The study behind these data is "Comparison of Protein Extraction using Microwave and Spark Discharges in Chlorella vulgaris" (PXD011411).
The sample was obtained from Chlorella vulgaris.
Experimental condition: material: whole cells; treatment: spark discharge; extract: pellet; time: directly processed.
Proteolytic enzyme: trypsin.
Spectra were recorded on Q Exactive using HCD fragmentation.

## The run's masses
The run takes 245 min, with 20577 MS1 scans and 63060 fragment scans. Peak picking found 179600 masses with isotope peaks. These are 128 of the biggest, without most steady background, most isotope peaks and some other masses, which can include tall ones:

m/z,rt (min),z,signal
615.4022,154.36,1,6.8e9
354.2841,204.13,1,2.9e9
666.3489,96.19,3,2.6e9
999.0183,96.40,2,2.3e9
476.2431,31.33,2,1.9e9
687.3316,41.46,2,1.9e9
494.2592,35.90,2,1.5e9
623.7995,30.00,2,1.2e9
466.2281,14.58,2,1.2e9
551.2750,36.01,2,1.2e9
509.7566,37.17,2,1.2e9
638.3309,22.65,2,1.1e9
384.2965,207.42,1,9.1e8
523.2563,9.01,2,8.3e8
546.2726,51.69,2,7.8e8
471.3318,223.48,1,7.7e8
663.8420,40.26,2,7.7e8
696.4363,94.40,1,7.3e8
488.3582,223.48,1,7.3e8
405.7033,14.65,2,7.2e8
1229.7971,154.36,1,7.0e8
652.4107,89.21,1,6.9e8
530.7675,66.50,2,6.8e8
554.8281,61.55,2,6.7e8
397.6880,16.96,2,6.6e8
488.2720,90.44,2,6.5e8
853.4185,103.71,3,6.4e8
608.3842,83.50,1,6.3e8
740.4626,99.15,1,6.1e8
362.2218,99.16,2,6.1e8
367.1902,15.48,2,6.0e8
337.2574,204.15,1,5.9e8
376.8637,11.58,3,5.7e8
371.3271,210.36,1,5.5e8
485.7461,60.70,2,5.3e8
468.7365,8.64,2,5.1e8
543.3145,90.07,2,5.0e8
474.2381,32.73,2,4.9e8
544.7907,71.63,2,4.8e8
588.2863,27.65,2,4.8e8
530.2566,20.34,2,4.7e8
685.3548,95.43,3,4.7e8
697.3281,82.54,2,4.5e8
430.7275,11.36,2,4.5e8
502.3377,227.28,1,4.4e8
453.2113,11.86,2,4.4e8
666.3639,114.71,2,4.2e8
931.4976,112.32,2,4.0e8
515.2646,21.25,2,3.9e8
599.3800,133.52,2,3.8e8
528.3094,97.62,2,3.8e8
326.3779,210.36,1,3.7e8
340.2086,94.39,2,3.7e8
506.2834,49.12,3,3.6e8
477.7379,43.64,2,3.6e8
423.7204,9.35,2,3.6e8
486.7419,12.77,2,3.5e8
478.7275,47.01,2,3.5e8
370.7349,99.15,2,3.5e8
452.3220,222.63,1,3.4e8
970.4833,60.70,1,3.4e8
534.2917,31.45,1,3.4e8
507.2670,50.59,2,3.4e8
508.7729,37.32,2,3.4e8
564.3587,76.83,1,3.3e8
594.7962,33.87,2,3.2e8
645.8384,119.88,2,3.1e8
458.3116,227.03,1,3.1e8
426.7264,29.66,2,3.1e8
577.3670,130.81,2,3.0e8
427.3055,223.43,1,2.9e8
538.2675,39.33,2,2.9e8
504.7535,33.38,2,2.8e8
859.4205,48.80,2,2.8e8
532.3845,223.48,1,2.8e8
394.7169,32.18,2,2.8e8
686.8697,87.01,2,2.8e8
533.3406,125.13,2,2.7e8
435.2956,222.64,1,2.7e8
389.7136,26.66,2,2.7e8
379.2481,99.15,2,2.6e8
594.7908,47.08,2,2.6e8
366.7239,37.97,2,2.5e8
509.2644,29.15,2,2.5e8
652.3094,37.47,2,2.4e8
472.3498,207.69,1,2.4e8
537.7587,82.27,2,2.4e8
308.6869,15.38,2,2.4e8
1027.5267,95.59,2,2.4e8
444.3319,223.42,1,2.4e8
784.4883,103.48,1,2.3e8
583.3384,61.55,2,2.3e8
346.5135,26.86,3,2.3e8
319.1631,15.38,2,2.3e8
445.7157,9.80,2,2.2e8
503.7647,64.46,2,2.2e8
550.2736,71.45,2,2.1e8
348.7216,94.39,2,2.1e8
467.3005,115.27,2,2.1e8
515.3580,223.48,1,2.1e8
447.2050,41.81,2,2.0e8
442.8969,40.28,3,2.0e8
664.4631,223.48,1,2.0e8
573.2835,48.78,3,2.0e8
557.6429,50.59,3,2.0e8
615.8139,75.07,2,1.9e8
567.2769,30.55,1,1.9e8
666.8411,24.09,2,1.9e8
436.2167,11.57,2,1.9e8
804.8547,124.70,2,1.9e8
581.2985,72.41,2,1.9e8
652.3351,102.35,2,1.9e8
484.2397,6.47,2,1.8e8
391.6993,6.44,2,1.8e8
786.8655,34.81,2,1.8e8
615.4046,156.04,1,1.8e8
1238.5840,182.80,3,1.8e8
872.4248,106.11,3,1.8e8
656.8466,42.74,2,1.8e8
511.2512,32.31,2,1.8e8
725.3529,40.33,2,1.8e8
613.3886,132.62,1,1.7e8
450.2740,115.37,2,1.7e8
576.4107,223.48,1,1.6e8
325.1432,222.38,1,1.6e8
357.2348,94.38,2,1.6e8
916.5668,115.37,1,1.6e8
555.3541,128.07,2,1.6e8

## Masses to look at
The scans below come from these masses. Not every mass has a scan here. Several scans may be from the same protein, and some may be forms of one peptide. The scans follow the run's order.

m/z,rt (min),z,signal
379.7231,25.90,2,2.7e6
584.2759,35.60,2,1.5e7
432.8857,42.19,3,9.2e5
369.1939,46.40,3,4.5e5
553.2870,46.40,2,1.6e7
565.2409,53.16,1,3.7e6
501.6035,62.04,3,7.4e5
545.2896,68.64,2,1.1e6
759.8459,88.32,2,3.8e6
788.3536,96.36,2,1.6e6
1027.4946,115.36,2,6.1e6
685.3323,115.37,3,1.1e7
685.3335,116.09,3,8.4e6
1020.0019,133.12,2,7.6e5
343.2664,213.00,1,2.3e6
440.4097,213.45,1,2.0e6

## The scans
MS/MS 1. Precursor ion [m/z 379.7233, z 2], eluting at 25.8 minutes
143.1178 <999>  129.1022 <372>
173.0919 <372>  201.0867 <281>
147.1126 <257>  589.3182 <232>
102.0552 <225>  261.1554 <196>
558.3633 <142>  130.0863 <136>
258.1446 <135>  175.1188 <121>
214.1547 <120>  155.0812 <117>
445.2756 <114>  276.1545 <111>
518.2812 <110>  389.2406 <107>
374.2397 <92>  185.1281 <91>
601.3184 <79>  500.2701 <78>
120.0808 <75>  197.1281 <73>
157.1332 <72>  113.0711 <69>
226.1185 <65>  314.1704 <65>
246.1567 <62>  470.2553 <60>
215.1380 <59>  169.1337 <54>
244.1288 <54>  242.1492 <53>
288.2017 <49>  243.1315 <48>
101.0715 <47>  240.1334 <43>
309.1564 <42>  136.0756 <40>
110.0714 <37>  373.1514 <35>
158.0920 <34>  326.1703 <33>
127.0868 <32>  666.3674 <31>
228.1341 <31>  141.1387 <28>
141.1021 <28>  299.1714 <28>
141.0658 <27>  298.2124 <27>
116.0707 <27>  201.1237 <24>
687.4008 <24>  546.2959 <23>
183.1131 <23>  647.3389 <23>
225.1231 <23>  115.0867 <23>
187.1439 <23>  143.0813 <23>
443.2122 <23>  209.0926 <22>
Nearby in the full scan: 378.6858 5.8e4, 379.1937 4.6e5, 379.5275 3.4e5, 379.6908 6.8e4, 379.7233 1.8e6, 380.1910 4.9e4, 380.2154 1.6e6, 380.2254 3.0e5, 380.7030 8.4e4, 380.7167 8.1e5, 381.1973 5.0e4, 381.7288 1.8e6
Fragment assignments:
y1+ +K 147.1126
y2+ +N 261.1554
y3+ +L 374.2397
y4+ +A 445.2756
y5+ +L 558.3633
y6+ +E 687.4008
b2+ +AE 201.0867
b3+ +L 314.1704
y1-H2O+ 129.1022
y1-NH3+ 130.0863
y2-NH3+ 244.1288
a2+ 173.0919
internal LAL 298.2124
internal ALN 299.1714
E immonium 102.0552
Best candidate: AELALNK
Confidence in the match: near certain, 99%
From: Membrane-associated 30 kDa chloroplastic (D9Q98_001461, A0A9D4U1Y9)

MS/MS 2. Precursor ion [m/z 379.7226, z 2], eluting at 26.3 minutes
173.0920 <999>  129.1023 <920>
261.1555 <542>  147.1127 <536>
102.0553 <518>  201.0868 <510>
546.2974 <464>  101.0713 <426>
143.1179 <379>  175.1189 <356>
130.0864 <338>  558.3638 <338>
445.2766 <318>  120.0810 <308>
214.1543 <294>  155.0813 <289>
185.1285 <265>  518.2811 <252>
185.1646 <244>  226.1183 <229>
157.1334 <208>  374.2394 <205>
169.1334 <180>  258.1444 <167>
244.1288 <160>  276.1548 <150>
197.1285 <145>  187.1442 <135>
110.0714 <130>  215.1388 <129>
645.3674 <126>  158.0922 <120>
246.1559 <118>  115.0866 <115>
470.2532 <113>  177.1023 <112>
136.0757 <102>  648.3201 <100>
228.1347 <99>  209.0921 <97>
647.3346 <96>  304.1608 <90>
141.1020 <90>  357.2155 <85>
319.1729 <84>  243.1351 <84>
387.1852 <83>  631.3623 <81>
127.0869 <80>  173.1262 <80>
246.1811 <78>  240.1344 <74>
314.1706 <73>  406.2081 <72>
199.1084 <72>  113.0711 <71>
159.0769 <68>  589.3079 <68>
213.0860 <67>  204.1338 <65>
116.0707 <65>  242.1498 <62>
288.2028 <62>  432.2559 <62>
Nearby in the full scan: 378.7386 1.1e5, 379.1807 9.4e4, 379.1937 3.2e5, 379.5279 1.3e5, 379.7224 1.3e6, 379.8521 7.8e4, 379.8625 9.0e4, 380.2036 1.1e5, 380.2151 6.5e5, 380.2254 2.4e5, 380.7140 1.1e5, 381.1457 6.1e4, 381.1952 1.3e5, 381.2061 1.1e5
The same precursor as scan 1. The peaks in common include that scan's b2+, b3+, y1+, y2+, y3+, y4+ and y5+.
Fragment assignments:
y1+ +K 147.1127
y2+ +N 261.1555
y3+ +L 374.2394
y4+ +A 445.2766
y5+ +L 558.3638
b2+ +AE 201.0868
b3+ +L 314.1706
y1-H2O+ 129.1023
y1-NH3+ 130.0864
y2-NH3+ 244.1288
y3-NH3+ 357.2155
a2+ 173.0920
E immonium 102.0553
Best candidate: AELALNK
Confidence in the match: near certain, 98%
From: Membrane-associated 30 kDa chloroplastic (D9Q98_001461, A0A9D4U1Y9)

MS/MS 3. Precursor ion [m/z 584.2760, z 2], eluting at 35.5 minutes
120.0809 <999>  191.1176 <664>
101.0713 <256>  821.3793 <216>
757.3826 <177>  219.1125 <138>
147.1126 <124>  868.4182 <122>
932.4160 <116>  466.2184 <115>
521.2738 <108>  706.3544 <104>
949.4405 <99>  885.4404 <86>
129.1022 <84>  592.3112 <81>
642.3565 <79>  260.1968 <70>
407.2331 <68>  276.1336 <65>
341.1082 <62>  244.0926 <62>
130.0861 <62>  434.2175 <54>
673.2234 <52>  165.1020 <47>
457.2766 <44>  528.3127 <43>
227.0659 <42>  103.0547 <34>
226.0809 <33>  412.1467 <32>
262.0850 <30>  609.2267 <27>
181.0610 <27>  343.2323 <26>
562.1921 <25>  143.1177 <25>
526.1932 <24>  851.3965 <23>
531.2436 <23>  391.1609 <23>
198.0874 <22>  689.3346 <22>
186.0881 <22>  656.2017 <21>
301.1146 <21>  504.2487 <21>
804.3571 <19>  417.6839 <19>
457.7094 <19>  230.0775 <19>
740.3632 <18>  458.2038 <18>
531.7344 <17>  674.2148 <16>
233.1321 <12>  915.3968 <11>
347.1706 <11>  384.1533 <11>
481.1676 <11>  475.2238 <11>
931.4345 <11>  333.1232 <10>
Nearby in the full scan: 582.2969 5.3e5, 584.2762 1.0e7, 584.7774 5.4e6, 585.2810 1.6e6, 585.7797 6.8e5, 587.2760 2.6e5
Fragment assignments:
y1+ +K 147.1126
y2+ +L 260.1968
y3+ +M(ox) 407.2331
y4+ +N 521.2738
y5+ +A 592.3112
y6+ +N 706.3544
y7+ +D 821.3793
y8+ +Q 949.4405
y8++ 475.2238
b2+ +AF 219.1125
b3+ +Q 347.1706
y1-H2O+ 129.1022
y1-NH3+ 130.0861
y3-CH4SO+ 343.2323
y4-CH4SO+ 457.2766
y4-NH3+ 504.2487
y5-CH4SO+ 528.3127
y6-CH4SO+ 642.3565
y6-NH3+ 689.3346
y7-CH4SO+ 757.3826
y7-NH3+ 804.3571
y8-CH4SO+ 885.4404
y8-H2O+ 931.4345
y8-NH3+ 932.4160
y8-H2O++ 466.2184
a2+ 191.1176
internal NA 186.0881
internal DN 230.0775
internal QD 244.0926
internal NM(ox) 262.0850
internal FQ 276.1336
internal DNA 301.1146
internal ANM(ox) 333.1232
internal FQD 391.1609
Q immonium 101.0713
F immonium 120.0809
Best candidate: AFQDNANM(ox)LK
Confidence in the match: near certain, 99%
From: Membrane-associated 30 kDa chloroplastic (D9Q98_001461, A0A9D4U1Y9)

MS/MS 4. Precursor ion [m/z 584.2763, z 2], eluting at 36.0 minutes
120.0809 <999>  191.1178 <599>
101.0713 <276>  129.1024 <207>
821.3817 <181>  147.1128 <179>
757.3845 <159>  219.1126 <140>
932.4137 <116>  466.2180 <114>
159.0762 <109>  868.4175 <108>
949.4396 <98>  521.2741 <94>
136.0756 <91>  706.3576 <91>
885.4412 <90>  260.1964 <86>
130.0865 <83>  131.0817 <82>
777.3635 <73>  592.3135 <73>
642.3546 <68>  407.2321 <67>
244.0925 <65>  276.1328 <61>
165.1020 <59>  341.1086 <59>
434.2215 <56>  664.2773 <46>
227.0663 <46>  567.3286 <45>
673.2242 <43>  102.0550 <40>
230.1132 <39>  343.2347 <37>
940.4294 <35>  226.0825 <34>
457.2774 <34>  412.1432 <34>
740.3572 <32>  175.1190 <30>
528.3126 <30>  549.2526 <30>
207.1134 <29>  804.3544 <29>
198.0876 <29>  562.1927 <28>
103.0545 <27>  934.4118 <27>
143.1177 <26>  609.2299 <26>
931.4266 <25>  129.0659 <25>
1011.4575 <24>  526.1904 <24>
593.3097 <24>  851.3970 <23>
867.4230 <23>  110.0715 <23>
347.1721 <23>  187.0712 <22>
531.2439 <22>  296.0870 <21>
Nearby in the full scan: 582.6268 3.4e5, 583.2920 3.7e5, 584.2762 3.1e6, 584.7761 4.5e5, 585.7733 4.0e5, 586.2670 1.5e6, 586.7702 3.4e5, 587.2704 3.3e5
Same precursor as scan 3. Recurring here: scan 3's y1+, y2+, y3+, y4+, y5+, y6+, y7+ and y8+.
Fragment assignments:
y1+ +K 147.1128
y2+ +L 260.1964
y3+ +M(ox) 407.2321
y4+ +N 521.2741
y5+ +A 592.3135
y6+ +N 706.3576
y7+ +D 821.3817
y8+ +Q 949.4396
b2+ +AF 219.1126
b3+ +Q 347.1721
y1-H2O+ 129.1024
y1-NH3+ 130.0865
y3-CH4SO+ 343.2347
y4-CH4SO+ 457.2774
y5-CH4SO+ 528.3126
y6-CH4SO+ 642.3546
y7-CH4SO+ 757.3845
y7-NH3+ 804.3544
y8-CH4SO+ 885.4412
y8-H2O+ 931.4266
y8-NH3+ 932.4137
y8-H2O++ 466.2180
a2+ 191.1178
internal QD 244.0925
internal FQ 276.1328
Q immonium 101.0713
F immonium 120.0809
Best candidate: AFQDNANM(ox)LK
Confidence in the match: near certain, 99%
From: Membrane-associated 30 kDa chloroplastic (D9Q98_001461, A0A9D4U1Y9)

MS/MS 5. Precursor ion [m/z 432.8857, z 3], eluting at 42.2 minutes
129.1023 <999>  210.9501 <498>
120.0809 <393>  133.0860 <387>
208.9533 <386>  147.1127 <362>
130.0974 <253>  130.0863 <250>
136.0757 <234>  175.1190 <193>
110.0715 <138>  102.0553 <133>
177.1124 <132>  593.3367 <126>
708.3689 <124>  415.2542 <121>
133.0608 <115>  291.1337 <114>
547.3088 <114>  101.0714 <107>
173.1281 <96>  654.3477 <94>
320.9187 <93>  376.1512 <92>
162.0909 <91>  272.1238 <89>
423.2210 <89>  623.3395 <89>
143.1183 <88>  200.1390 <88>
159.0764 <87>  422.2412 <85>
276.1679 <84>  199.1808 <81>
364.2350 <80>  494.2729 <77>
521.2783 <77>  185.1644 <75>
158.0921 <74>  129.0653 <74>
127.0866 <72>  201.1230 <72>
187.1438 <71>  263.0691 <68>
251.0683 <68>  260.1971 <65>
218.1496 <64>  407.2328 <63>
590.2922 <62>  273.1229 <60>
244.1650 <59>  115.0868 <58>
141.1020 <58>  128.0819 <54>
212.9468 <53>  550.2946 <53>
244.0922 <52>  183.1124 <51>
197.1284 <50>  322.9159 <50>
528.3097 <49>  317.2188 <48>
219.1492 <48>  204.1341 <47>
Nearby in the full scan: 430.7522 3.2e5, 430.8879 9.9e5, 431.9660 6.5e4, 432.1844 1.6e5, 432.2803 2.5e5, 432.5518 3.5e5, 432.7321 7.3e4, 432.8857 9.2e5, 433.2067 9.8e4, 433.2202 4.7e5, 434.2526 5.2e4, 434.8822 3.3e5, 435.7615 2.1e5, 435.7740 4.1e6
Fragment assignments:
y1+ +K 147.1127
y2+ +L 260.1971
y3+ +M(ox) 407.2328
y4+ +N 521.2783
b2+ +KA 200.1390
b5+ +FQD 590.2922
y1-H2O+ 129.1023
y1-NH3+ 130.0863
b2-NH3+ 183.1124
Q immonium 101.0714
F immonium 120.0809
Best candidate: KAFQDNANM(ox)LK as its M+1 isotope
Confidence in the match: near certain, 99%
From: Membrane-associated 30 kDa chloroplastic (D9Q98_001461, A0A9D4U1Y9)

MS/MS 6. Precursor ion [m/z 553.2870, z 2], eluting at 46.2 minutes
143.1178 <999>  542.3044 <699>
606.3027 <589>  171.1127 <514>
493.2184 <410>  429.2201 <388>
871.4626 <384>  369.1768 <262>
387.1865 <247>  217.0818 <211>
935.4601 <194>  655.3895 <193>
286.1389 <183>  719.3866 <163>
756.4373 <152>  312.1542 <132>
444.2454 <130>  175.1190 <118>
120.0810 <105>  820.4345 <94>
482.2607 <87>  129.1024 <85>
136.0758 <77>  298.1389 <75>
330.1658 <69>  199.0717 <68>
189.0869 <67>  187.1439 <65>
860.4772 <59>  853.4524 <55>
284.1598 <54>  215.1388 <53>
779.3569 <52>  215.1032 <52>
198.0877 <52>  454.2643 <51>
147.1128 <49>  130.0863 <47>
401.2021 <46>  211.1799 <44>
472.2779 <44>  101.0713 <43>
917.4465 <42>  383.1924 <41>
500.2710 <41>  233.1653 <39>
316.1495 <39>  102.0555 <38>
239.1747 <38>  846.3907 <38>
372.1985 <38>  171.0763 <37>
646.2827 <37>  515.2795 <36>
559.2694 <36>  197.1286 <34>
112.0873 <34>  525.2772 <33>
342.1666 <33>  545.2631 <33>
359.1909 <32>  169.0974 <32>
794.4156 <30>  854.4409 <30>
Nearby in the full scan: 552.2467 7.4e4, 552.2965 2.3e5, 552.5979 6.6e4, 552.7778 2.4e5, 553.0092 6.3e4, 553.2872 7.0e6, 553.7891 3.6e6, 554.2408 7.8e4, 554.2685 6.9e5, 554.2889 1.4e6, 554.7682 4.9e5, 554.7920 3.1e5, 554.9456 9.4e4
Fragment assignments:
y1+ +R 175.1190
y4+ +GNM(ox) 493.2184
y5+ +I 606.3027
y6+ +I 719.3866
y7+ +T 820.4345
y8+ +D 935.4601
b2+ +AV 171.1127
b3+ +D 286.1389
b4+ +T 387.1865
b5+ +I 500.2710
y3-CH4SO+ 372.1985
y4-CH4SO+ 429.2201
y5-CH4SO+ 542.3044
y6-CH4SO+ 655.3895
y7-CH4SO+ 756.4373
y8-CH4SO+ 871.4626
y8-H2O+ 917.4465
b4-H2O+ 369.1768
b5-H2O+ 482.2607
a2+ 143.1178
a4+ 359.1909
a5+ 472.2779
internal TI-CO 187.1439
internal DT-CO 189.0869
internal TI-H2O 197.1286
internal DT-H2O 199.0717
internal VD 215.1032
internal TI 215.1388
internal DT 217.0818
internal VDT-H2O 298.1389
internal DTI-H2O 312.1542
internal VDT 316.1495
internal DTI 330.1658
R-NH3 immonium 112.0873
Best candidate: AVDTIIGNM(ox)R
Confidence in the match: near certain, 99%
From: Membrane-associated 30 kDa chloroplastic (D9Q98_001461, A0A9D4U1Y9)

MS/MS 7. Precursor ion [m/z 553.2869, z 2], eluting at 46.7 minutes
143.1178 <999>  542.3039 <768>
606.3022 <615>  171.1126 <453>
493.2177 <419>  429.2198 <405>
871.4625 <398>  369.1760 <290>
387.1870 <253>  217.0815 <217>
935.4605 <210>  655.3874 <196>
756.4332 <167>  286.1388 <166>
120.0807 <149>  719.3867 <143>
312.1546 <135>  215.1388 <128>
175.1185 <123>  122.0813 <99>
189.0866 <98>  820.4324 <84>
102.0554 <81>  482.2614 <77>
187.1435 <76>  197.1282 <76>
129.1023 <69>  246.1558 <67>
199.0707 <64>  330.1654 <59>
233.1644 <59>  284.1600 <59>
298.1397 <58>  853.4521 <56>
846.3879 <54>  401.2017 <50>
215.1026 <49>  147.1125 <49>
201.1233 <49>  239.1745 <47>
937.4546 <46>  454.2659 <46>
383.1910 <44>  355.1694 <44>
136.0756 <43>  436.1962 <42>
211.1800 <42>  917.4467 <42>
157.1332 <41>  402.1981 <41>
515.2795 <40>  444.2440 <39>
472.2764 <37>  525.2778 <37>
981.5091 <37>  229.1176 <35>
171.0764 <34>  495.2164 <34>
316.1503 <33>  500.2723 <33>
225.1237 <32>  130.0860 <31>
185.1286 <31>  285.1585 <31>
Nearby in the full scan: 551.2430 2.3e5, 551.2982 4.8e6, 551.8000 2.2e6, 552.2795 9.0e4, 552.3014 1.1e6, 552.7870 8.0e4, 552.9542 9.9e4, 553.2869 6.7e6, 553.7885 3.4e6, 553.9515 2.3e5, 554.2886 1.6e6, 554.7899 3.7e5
The same precursor as scan 6. The peaks in common include that scan's b4+, b5+, y1+, y4+, y5+, y6+, y7+ and y8+.
Fragment assignments:
y1+ +R 175.1185
y3+ +NM(ox) 436.1962
y4+ +G 493.2177
y5+ +I 606.3022
y6+ +I 719.3867
y7+ +T 820.4324
y8+ +D 935.4605
b2+ +AV 171.1126
b3+ +D 286.1388
b4+ +T 387.1870
b5+ +I 500.2723
y4-CH4SO+ 429.2198
y5-CH4SO+ 542.3039
y6-CH4SO+ 655.3874
y7-CH4SO+ 756.4332
y8-CH4SO+ 871.4625
y8-H2O+ 917.4467
b4-H2O+ 369.1760
b5-H2O+ 482.2614
a2+ 143.1178
a5+ 472.2764
internal TI-CO 187.1435
internal DT-CO 189.0866
internal TI-H2O 197.1282
internal DT-H2O 199.0707
internal VD 215.1026
internal TI 215.1388
internal DT 217.0815
internal VDT-H2O 298.1397
internal DTI-H2O 312.1546
internal VDT 316.1503
internal DTI 330.1654
Best candidate: AVDTIIGNM(ox)R
Confidence in the match: near certain, 99%
From: Membrane-associated 30 kDa chloroplastic (D9Q98_001461, A0A9D4U1Y9)

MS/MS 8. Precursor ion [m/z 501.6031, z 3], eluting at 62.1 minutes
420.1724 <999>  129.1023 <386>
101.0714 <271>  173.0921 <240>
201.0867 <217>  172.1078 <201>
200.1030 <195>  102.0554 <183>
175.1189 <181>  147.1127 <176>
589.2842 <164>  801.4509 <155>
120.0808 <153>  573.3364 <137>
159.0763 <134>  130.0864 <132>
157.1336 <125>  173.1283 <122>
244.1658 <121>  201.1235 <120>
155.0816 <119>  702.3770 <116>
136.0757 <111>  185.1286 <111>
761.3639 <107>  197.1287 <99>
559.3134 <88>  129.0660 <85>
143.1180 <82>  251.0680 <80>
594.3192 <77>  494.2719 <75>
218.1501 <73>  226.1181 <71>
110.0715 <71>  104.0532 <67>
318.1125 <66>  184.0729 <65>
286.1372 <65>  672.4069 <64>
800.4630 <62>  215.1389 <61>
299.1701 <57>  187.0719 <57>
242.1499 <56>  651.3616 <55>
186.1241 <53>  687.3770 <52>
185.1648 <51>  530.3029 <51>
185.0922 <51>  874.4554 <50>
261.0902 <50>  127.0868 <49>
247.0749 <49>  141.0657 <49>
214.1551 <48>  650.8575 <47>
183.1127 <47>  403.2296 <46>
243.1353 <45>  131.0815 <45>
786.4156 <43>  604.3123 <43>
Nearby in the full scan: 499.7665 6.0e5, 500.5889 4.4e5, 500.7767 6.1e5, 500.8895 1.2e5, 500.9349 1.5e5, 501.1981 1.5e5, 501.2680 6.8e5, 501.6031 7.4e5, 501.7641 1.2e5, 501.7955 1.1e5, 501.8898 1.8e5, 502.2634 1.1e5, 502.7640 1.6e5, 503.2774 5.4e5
Fragment assignments:
y1+ +K 147.1127
y2+ +A 218.1501
y7+ 761.3639
y11++ 594.3192
y12++ +L 650.8575
b2+ +AE 201.0867
y1-H2O+ 129.1023
y1-NH3+ 130.0864
y2-NH3+ 201.1235
a2+ 173.0921
E immonium 102.0554
y12++ isotope 651.3616
Best candidate: AELALNKGDEELAK as its M+2 isotope
Confidence in the match: very likely, 85%
From: Membrane-associated 30 kDa chloroplastic (D9Q98_001461, A0A9D4U1Y9)

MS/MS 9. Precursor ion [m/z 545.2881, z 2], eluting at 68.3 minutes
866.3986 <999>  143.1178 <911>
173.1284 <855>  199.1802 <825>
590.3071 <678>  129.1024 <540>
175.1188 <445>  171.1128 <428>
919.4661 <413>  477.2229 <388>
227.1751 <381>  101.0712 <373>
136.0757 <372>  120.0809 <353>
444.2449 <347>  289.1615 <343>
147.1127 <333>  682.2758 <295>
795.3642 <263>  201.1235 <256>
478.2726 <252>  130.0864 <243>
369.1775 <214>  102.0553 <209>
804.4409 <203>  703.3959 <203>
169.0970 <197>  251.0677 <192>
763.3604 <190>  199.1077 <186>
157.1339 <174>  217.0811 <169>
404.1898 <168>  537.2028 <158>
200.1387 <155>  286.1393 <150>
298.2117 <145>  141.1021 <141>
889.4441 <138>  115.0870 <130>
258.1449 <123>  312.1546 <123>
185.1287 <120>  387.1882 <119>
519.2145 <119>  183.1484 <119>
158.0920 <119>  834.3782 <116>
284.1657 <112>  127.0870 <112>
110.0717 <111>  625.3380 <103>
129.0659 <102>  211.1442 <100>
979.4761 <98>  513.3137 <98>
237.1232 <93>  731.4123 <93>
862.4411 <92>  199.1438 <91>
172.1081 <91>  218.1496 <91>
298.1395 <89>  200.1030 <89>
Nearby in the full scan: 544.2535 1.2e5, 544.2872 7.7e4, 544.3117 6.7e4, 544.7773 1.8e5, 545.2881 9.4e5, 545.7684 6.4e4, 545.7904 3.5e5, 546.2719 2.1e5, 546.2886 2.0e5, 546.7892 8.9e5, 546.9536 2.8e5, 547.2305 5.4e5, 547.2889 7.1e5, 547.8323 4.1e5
Against scan 7, this peptide measures about 16.00 Da lighter. Recurring here: scan 7's b2+, b3+, b4+ and y1+. Shifted by that mass: that scan's y4+ to 477.2229, y5+ to 590.3071, y6+ to 703.3959, y7+ to 804.4409, y8+ to 919.4661.
Fragment assignments:
y1+ +R 175.1188
y4+ +GNM 477.2229
y5+ +I 590.3071
y6+ +I 703.3959
y7+ +T 804.4409
y8+ +D 919.4661
b2+ +AV 171.1128
b3+ +D 286.1393
b4+ +T 387.1882
y1-NH3+ 158.0920
b4-H2O+ 369.1775
a2+ 143.1178
a3+ 258.1449
Best candidate: AVDTIIGNMR
Confidence in the match: near certain, 99%
From: Membrane-associated 30 kDa chloroplastic (D9Q98_001461, A0A9D4U1Y9)

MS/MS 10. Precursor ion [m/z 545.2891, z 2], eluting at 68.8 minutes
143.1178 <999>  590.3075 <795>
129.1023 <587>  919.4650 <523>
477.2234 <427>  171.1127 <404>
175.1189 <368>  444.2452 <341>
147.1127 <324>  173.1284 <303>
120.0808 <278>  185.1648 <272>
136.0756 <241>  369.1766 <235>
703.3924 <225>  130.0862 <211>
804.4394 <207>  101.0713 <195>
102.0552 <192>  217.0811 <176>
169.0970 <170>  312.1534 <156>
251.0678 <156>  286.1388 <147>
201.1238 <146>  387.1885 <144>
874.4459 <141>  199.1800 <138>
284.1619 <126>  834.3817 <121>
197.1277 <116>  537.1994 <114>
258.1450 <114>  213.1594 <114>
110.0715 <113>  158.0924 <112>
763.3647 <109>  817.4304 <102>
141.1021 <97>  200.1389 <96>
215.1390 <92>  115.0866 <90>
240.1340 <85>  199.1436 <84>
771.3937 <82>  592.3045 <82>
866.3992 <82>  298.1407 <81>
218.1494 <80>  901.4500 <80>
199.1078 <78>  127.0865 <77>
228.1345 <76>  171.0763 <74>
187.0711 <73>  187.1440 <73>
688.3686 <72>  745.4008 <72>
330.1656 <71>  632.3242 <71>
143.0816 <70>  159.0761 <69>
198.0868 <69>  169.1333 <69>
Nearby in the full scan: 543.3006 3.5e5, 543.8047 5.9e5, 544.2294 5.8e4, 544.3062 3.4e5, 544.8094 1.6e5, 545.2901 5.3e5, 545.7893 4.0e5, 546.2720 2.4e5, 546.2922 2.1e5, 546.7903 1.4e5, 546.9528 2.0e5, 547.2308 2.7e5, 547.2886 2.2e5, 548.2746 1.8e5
Same precursor as scan 9. Recurring here: scan 9's b3+, b4+, y1+, y4+, y5+, y6+, y7+ and y8+.
Fragment assignments:
y1+ +R 175.1189
y4+ +GNM 477.2234
y5+ +I 590.3075
y6+ +I 703.3924
y7+ +T 804.4394
y8+ +D 919.4650
b2+ +AV 171.1127
b3+ +D 286.1388
b4+ +T 387.1885
y1-NH3+ 158.0924
y8-H2O+ 901.4500
b4-H2O+ 369.1766
a2+ 143.1178
a3+ 258.1450
internal TI-CO 187.1440
internal TI-H2O 197.1277
internal TI 215.1390
internal DT 217.0811
internal DTI-H2O 312.1534
internal DTI 330.1656
Best candidate: AVDTIIGNMR
Confidence in the match: near certain, 99%
From: Membrane-associated 30 kDa chloroplastic (D9Q98_001461, A0A9D4U1Y9)

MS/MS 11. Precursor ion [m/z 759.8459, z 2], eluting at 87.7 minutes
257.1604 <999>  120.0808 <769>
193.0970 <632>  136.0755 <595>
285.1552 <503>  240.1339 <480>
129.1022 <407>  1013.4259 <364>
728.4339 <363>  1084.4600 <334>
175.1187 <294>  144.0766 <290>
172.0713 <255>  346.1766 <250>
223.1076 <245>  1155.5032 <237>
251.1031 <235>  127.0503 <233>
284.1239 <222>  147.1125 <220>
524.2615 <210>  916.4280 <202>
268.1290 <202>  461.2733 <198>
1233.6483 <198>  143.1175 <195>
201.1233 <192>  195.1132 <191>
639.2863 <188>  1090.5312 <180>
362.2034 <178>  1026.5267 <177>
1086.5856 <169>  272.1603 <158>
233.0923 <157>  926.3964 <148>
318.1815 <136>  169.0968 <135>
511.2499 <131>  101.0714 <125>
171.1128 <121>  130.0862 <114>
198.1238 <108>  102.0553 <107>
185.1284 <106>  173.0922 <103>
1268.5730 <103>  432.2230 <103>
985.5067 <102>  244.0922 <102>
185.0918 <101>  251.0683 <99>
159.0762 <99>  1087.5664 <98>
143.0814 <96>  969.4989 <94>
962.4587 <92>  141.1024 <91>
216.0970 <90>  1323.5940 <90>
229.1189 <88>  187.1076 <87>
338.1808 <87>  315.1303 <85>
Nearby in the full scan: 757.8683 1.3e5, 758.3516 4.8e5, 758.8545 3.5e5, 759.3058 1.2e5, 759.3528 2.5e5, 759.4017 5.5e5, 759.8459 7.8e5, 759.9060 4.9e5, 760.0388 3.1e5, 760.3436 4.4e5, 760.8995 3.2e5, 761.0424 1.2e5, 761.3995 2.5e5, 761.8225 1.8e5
Fragment assignments:
y1+ +R 175.1187
y2+ +Y 338.1808
y3+ +W 524.2615
y4+ +D 639.2863
y7+ +TAD 926.3964
y8+ +S 1013.4259
y9+ +A 1084.4600
y10+ +A 1155.5032
y11+ +L 1268.5730
b2+ +YS 251.1031
b2-H2O+ 233.0923
b3-H2O+ 346.1766
a2+ 223.1076
internal SLA 272.1603
Y immonium 136.0755
Best candidate: YSLAASTADDWYR
Confidence in the match: near certain, 99%
From: Membrane-associated 30 kDa chloroplastic (D9Q98_001461, A0A9D4U1Y9)

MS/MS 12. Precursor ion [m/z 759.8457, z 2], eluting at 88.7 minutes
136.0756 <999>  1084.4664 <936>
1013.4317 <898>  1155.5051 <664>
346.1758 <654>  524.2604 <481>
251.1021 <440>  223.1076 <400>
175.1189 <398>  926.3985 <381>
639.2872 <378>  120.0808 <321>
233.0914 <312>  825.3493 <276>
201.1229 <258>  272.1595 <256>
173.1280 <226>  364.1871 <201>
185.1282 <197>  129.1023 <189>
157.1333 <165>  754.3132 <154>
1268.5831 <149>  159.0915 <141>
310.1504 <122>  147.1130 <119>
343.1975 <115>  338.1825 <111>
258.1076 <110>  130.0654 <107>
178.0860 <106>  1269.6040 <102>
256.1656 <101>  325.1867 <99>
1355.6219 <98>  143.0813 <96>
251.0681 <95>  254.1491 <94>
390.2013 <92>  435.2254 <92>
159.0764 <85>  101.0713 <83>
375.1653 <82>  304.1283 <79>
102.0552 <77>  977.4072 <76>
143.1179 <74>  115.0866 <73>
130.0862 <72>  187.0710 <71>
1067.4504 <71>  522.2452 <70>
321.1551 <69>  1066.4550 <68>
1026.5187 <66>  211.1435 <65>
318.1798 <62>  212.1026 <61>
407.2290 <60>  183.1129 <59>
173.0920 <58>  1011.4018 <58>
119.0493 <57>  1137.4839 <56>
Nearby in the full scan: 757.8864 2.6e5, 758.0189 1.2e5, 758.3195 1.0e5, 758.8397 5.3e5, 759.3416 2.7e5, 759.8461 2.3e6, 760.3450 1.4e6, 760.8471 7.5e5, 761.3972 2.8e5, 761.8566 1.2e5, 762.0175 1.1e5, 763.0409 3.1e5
The same precursor as scan 11. The peaks in common include that scan's y2+, y3+, y4+, y7+, y8+, y9+, y10+ and y11+.
Fragment assignments:
y1+ +R 175.1189
y2+ +Y 338.1825
y3+ +W 524.2604
y4+ +D 639.2872
y5+ +D 754.3132
y6+ +A 825.3493
y7+ +T 926.3985
y8+ +S 1013.4317
y9+ +A 1084.4664
y10+ +A 1155.5051
y11+ +L 1268.5831
y12+ +S 1355.6219
b2+ +YS 251.1021
b3+ +L 364.1871
b4+ +A 435.2254
y2-NH3+ 321.1551
y9-H2O+ 1066.4550
y9-NH3+ 1067.4504
y10-H2O+ 1137.4839
b2-H2O+ 233.0914
b3-H2O+ 346.1758
a2+ 223.1076
a4+ 407.2290
internal AA-CO 115.0866
internal AA 143.0813
internal LA-CO 157.1333
internal AS 159.0764
internal TA 173.0920
internal SL-CO 173.1280
internal SL-H2O 183.1129
internal LA 185.1282
internal AD 187.0710
internal SL 201.1229
internal SLA-H2O 254.1491
internal LAA 256.1656
internal SLA 272.1595
internal SLAA 343.1975
Y immonium 136.0756
W immonium 159.0915
Best candidate: YSLAASTADDWYR
Confidence in the match: near certain, 99%
From: Membrane-associated 30 kDa chloroplastic (D9Q98_001461, A0A9D4U1Y9)

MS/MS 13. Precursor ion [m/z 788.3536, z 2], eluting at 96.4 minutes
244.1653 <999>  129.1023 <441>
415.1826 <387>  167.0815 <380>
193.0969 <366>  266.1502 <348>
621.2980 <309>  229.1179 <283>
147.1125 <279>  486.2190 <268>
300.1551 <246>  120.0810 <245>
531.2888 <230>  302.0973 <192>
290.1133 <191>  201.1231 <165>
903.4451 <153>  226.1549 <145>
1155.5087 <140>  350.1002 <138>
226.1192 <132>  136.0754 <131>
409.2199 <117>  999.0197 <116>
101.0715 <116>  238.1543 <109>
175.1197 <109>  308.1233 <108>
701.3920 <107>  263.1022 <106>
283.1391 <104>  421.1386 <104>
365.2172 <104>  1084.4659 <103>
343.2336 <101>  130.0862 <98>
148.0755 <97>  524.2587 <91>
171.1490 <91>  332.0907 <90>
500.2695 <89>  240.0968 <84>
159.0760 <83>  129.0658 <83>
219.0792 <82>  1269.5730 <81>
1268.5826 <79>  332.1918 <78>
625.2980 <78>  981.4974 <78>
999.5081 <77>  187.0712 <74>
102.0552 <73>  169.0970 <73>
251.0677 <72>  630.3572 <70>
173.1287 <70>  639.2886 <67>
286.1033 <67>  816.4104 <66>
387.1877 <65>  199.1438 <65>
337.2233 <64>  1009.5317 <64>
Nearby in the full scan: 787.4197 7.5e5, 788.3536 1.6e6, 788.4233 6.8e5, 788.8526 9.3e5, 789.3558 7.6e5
Fragment assignments:
y1+ +R 175.1197
y3+ +WY 524.2587
y4+ +D 639.2886
y9+ 1084.4659
y10+ +A 1155.5087
y11+ +L 1268.5826
b2+ +(cam)-YS 308.1233
b2-H2O+ 290.1133
a1+ 193.0969
Y immonium 136.0754
Best candidate: (cam)-YSLAASTADDWYR
Confidence in the match: toss-up, 40%
From: Membrane-associated 30 kDa chloroplastic (D9Q98_001461, A0A9D4U1Y9), if the peptide is right

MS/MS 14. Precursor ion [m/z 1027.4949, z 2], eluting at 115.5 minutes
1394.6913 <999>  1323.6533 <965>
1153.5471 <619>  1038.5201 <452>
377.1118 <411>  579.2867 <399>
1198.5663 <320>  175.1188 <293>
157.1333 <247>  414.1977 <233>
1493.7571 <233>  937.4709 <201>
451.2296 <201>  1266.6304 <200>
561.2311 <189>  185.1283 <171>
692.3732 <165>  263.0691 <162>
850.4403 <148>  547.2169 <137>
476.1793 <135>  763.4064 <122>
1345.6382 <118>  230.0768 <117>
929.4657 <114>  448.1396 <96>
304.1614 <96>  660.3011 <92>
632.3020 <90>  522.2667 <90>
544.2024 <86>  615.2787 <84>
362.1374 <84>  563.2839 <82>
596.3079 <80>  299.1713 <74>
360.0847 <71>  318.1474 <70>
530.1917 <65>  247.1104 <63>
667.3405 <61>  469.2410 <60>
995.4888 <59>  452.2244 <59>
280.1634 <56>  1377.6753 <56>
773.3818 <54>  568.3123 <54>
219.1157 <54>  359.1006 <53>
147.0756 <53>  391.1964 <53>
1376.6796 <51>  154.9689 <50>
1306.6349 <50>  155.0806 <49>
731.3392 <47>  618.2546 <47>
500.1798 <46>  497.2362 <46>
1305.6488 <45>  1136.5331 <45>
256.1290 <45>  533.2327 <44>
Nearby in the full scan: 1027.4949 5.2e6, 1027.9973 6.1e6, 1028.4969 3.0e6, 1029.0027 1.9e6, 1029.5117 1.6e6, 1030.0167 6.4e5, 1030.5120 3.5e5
Fragment assignments:
y1+ +R 175.1188
y2+ +E 304.1614
y3+ +F 451.2296
y4+ +A 522.2667
y5+ +G 579.2867
y6+ +L 692.3732
y7+ +A 763.4064
y8+ +S 850.4403
y9+ +S 937.4709
y10+ +T 1038.5201
y11+ +D 1153.5471
y12+ +L 1266.6304
y13+ +G 1323.6533
y14+ +A 1394.6913
y15+ +V 1493.7571
b2+ +AI 185.1283
b3+ +N 299.1713
b4+ +D 414.1977
b5+ +M(ox) 561.2311
b6+ +V 660.3011
b7+ +A 731.3392
y13-H2O+ 1305.6488
y13-NH3+ 1306.6349
y14-H2O+ 1376.6796
y14-NH3+ 1377.6753
b5-CH4SO+ 497.2362
b5-NH3+ 544.2024
b7-CH4SO+ 667.3405
a2+ 157.1333
a6+ 632.3020
internal M(ox)V-CO 219.1157
internal ND 230.0768
internal M(ox)V 247.1104
internal DM(ox) 263.0691
internal M(ox)VA 318.1474
internal DM(ox)V 362.1374
internal NDM(ox) 377.1118
internal NDM(ox)V 476.1793
Best candidate: AINDM(ox)VAGLDTSSALGAFER
Confidence in the match: near certain, 99%
From: Membrane-associated 30 kDa chloroplastic (D9Q98_001461, A0A9D4U1Y9)

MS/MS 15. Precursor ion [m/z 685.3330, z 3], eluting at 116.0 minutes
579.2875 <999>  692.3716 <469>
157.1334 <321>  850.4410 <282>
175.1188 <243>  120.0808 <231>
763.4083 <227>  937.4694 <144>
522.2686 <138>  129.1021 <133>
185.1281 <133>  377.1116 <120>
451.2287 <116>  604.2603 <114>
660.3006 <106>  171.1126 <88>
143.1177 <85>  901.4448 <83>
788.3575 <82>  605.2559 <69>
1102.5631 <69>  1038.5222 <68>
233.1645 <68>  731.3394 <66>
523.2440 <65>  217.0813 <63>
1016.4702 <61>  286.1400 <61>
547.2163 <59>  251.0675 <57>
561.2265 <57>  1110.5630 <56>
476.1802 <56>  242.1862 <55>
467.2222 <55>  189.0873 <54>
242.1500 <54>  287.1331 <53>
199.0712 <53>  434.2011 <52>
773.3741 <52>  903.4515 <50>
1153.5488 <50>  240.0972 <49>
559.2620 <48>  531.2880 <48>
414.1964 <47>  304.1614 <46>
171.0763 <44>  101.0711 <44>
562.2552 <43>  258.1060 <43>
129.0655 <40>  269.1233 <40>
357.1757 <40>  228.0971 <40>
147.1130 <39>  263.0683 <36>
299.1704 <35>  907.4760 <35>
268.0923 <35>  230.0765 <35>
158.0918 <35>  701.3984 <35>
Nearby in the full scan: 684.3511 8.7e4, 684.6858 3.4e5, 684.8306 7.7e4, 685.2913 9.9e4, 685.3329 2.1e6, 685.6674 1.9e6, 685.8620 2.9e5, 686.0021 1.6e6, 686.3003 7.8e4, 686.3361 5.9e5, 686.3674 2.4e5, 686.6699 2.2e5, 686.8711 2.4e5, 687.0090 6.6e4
Same neutral mass as scan 14, in a different charge state. Shared peaks include scan 14's y4+, y5+, y6+, y7+, y8+, y9+, y10+ and y11+.
Fragment assignments:
y1+ +R 175.1188
y2+ +E 304.1614
y3+ +F 451.2287
y4+ +A 522.2686
y5+ +G 579.2875
y6+ +L 692.3716
y7+ +A 763.4083
y8+ +S 850.4410
y9+ +S 937.4694
y10+ +T 1038.5222
y11+ +D 1153.5488
b2+ +AI 185.1281
b3+ +N 299.1704
b4+ +D 414.1964
b6+ +M(ox)V 660.3006
b7+ +A 731.3394
b8+ +G 788.3575
b9+ +L 901.4448
b10+ +D 1016.4702
y1-NH3+ 158.0918
y2-NH3+ 287.1331
y3-NH3+ 434.2011
y5-NH3+ 562.2552
a2+ 157.1334
internal AG-CO 101.0711
internal AG 129.0655
internal VA-CO 143.1177
internal TS-H2O 171.0763
internal VA 171.1126
internal TS 189.0873
internal DT-H2O 199.0712
internal DT 217.0813
internal ND 230.0765
internal AGL 242.1500
internal DM(ox) 263.0683
internal GLD 286.1400
internal AGLD 357.1757
internal NDM(ox) 377.1116
internal NDM(ox)V 476.1802
F immonium 120.0808
Best candidate: AINDM(ox)VAGLDTSSALGAFER
Confidence in the match: near certain, 99%
From: Membrane-associated 30 kDa chloroplastic (D9Q98_001461, A0A9D4U1Y9)

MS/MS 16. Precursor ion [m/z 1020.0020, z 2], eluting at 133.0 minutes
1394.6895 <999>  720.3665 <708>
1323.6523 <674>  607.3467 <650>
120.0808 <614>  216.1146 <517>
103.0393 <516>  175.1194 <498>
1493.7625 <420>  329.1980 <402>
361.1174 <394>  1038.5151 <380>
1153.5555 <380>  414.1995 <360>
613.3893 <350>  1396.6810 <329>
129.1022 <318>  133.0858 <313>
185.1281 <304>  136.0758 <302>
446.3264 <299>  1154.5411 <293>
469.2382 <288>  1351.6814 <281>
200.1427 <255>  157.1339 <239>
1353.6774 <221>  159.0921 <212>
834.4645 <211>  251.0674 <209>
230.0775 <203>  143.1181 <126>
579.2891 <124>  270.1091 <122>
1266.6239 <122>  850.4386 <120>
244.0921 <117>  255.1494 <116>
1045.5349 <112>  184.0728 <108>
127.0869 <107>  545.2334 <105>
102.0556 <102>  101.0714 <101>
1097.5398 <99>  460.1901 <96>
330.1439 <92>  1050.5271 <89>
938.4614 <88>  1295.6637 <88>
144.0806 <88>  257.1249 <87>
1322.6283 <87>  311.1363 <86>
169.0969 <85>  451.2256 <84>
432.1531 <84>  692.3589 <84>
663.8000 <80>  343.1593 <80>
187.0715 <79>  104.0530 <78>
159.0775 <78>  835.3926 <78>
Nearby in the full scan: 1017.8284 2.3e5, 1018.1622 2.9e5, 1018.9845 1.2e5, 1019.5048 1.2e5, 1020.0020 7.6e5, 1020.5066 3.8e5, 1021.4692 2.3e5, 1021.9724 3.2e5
Fragment assignments:
y1+ +R 175.1194
y3+ +FE 451.2256
y5+ +GA 579.2891
y6+ +L 692.3589
y8+ +SA 850.4386
y10+ +TS 1038.5151
y11+ +D 1153.5555
y12+ +L 1266.6239
y13+ +G 1323.6523
y14+ +A 1394.6895
y15+ +V 1493.7625
b2+ +AI 185.1281
b4+ +ND 414.1995
b5+ +M 545.2334
a2+ 157.1339
internal IND 343.1593
internal NDM 361.1174
E immonium 102.0556
M immonium 104.0530
F immonium 120.0808
Best candidate: AINDMVAGLDTSSALGAFER as its M+1 isotope
Confidence in the match: near certain, 99%
From: Membrane-associated 30 kDa chloroplastic (D9Q98_001461, A0A9D4U1Y9)

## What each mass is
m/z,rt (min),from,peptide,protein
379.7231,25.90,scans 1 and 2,AELALNK,Membrane-associated 30 kDa chloroplastic (A0A9D4U1Y9)
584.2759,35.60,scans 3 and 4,AFQDNANM(ox)LK,Membrane-associated 30 kDa chloroplastic (A0A9D4U1Y9)
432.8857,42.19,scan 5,KAFQDNANM(ox)LK as its M+1 isotope,Membrane-associated 30 kDa chloroplastic (A0A9D4U1Y9)
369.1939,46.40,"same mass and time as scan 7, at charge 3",AVDTIIGNM(ox)R,Membrane-associated 30 kDa chloroplastic (A0A9D4U1Y9)
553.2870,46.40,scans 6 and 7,AVDTIIGNM(ox)R,Membrane-associated 30 kDa chloroplastic (A0A9D4U1Y9)
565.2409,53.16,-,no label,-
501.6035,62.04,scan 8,AELALNKGDEELAK as its M+2 isotope,Membrane-associated 30 kDa chloroplastic (A0A9D4U1Y9)
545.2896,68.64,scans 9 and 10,AVDTIIGNMR,Membrane-associated 30 kDa chloroplastic (A0A9D4U1Y9)
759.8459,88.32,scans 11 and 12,YSLAASTADDWYR,Membrane-associated 30 kDa chloroplastic (A0A9D4U1Y9)
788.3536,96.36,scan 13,(cam)-YSLAASTADDWYR (only a guess),"Membrane-associated 30 kDa chloroplastic (A0A9D4U1Y9), if the peptide is right"
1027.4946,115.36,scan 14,AINDM(ox)VAGLDTSSALGAFER,Membrane-associated 30 kDa chloroplastic (A0A9D4U1Y9)
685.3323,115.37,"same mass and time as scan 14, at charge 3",AINDM(ox)VAGLDTSSALGAFER,Membrane-associated 30 kDa chloroplastic (A0A9D4U1Y9)
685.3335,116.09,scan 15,AINDM(ox)VAGLDTSSALGAFER,Membrane-associated 30 kDa chloroplastic (A0A9D4U1Y9)
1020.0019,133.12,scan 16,AINDMVAGLDTSSALGAFER as its M+1 isotope,Membrane-associated 30 kDa chloroplastic (A0A9D4U1Y9)
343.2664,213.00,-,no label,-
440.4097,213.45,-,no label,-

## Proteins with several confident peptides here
- Scans 1, 2, 3, 4, 5, 6, 7, 8, 9, 10, 11, 12, 14, 15 and 16: 7 peptides of Membrane-associated 30 kDa chloroplastic (D9Q98_001461, A0A9D4U1Y9). These scans cover residues 116-128, 130-143, 150-160, 169-178 and 206-225 of its 307 residues. Scan 13 may belong here too.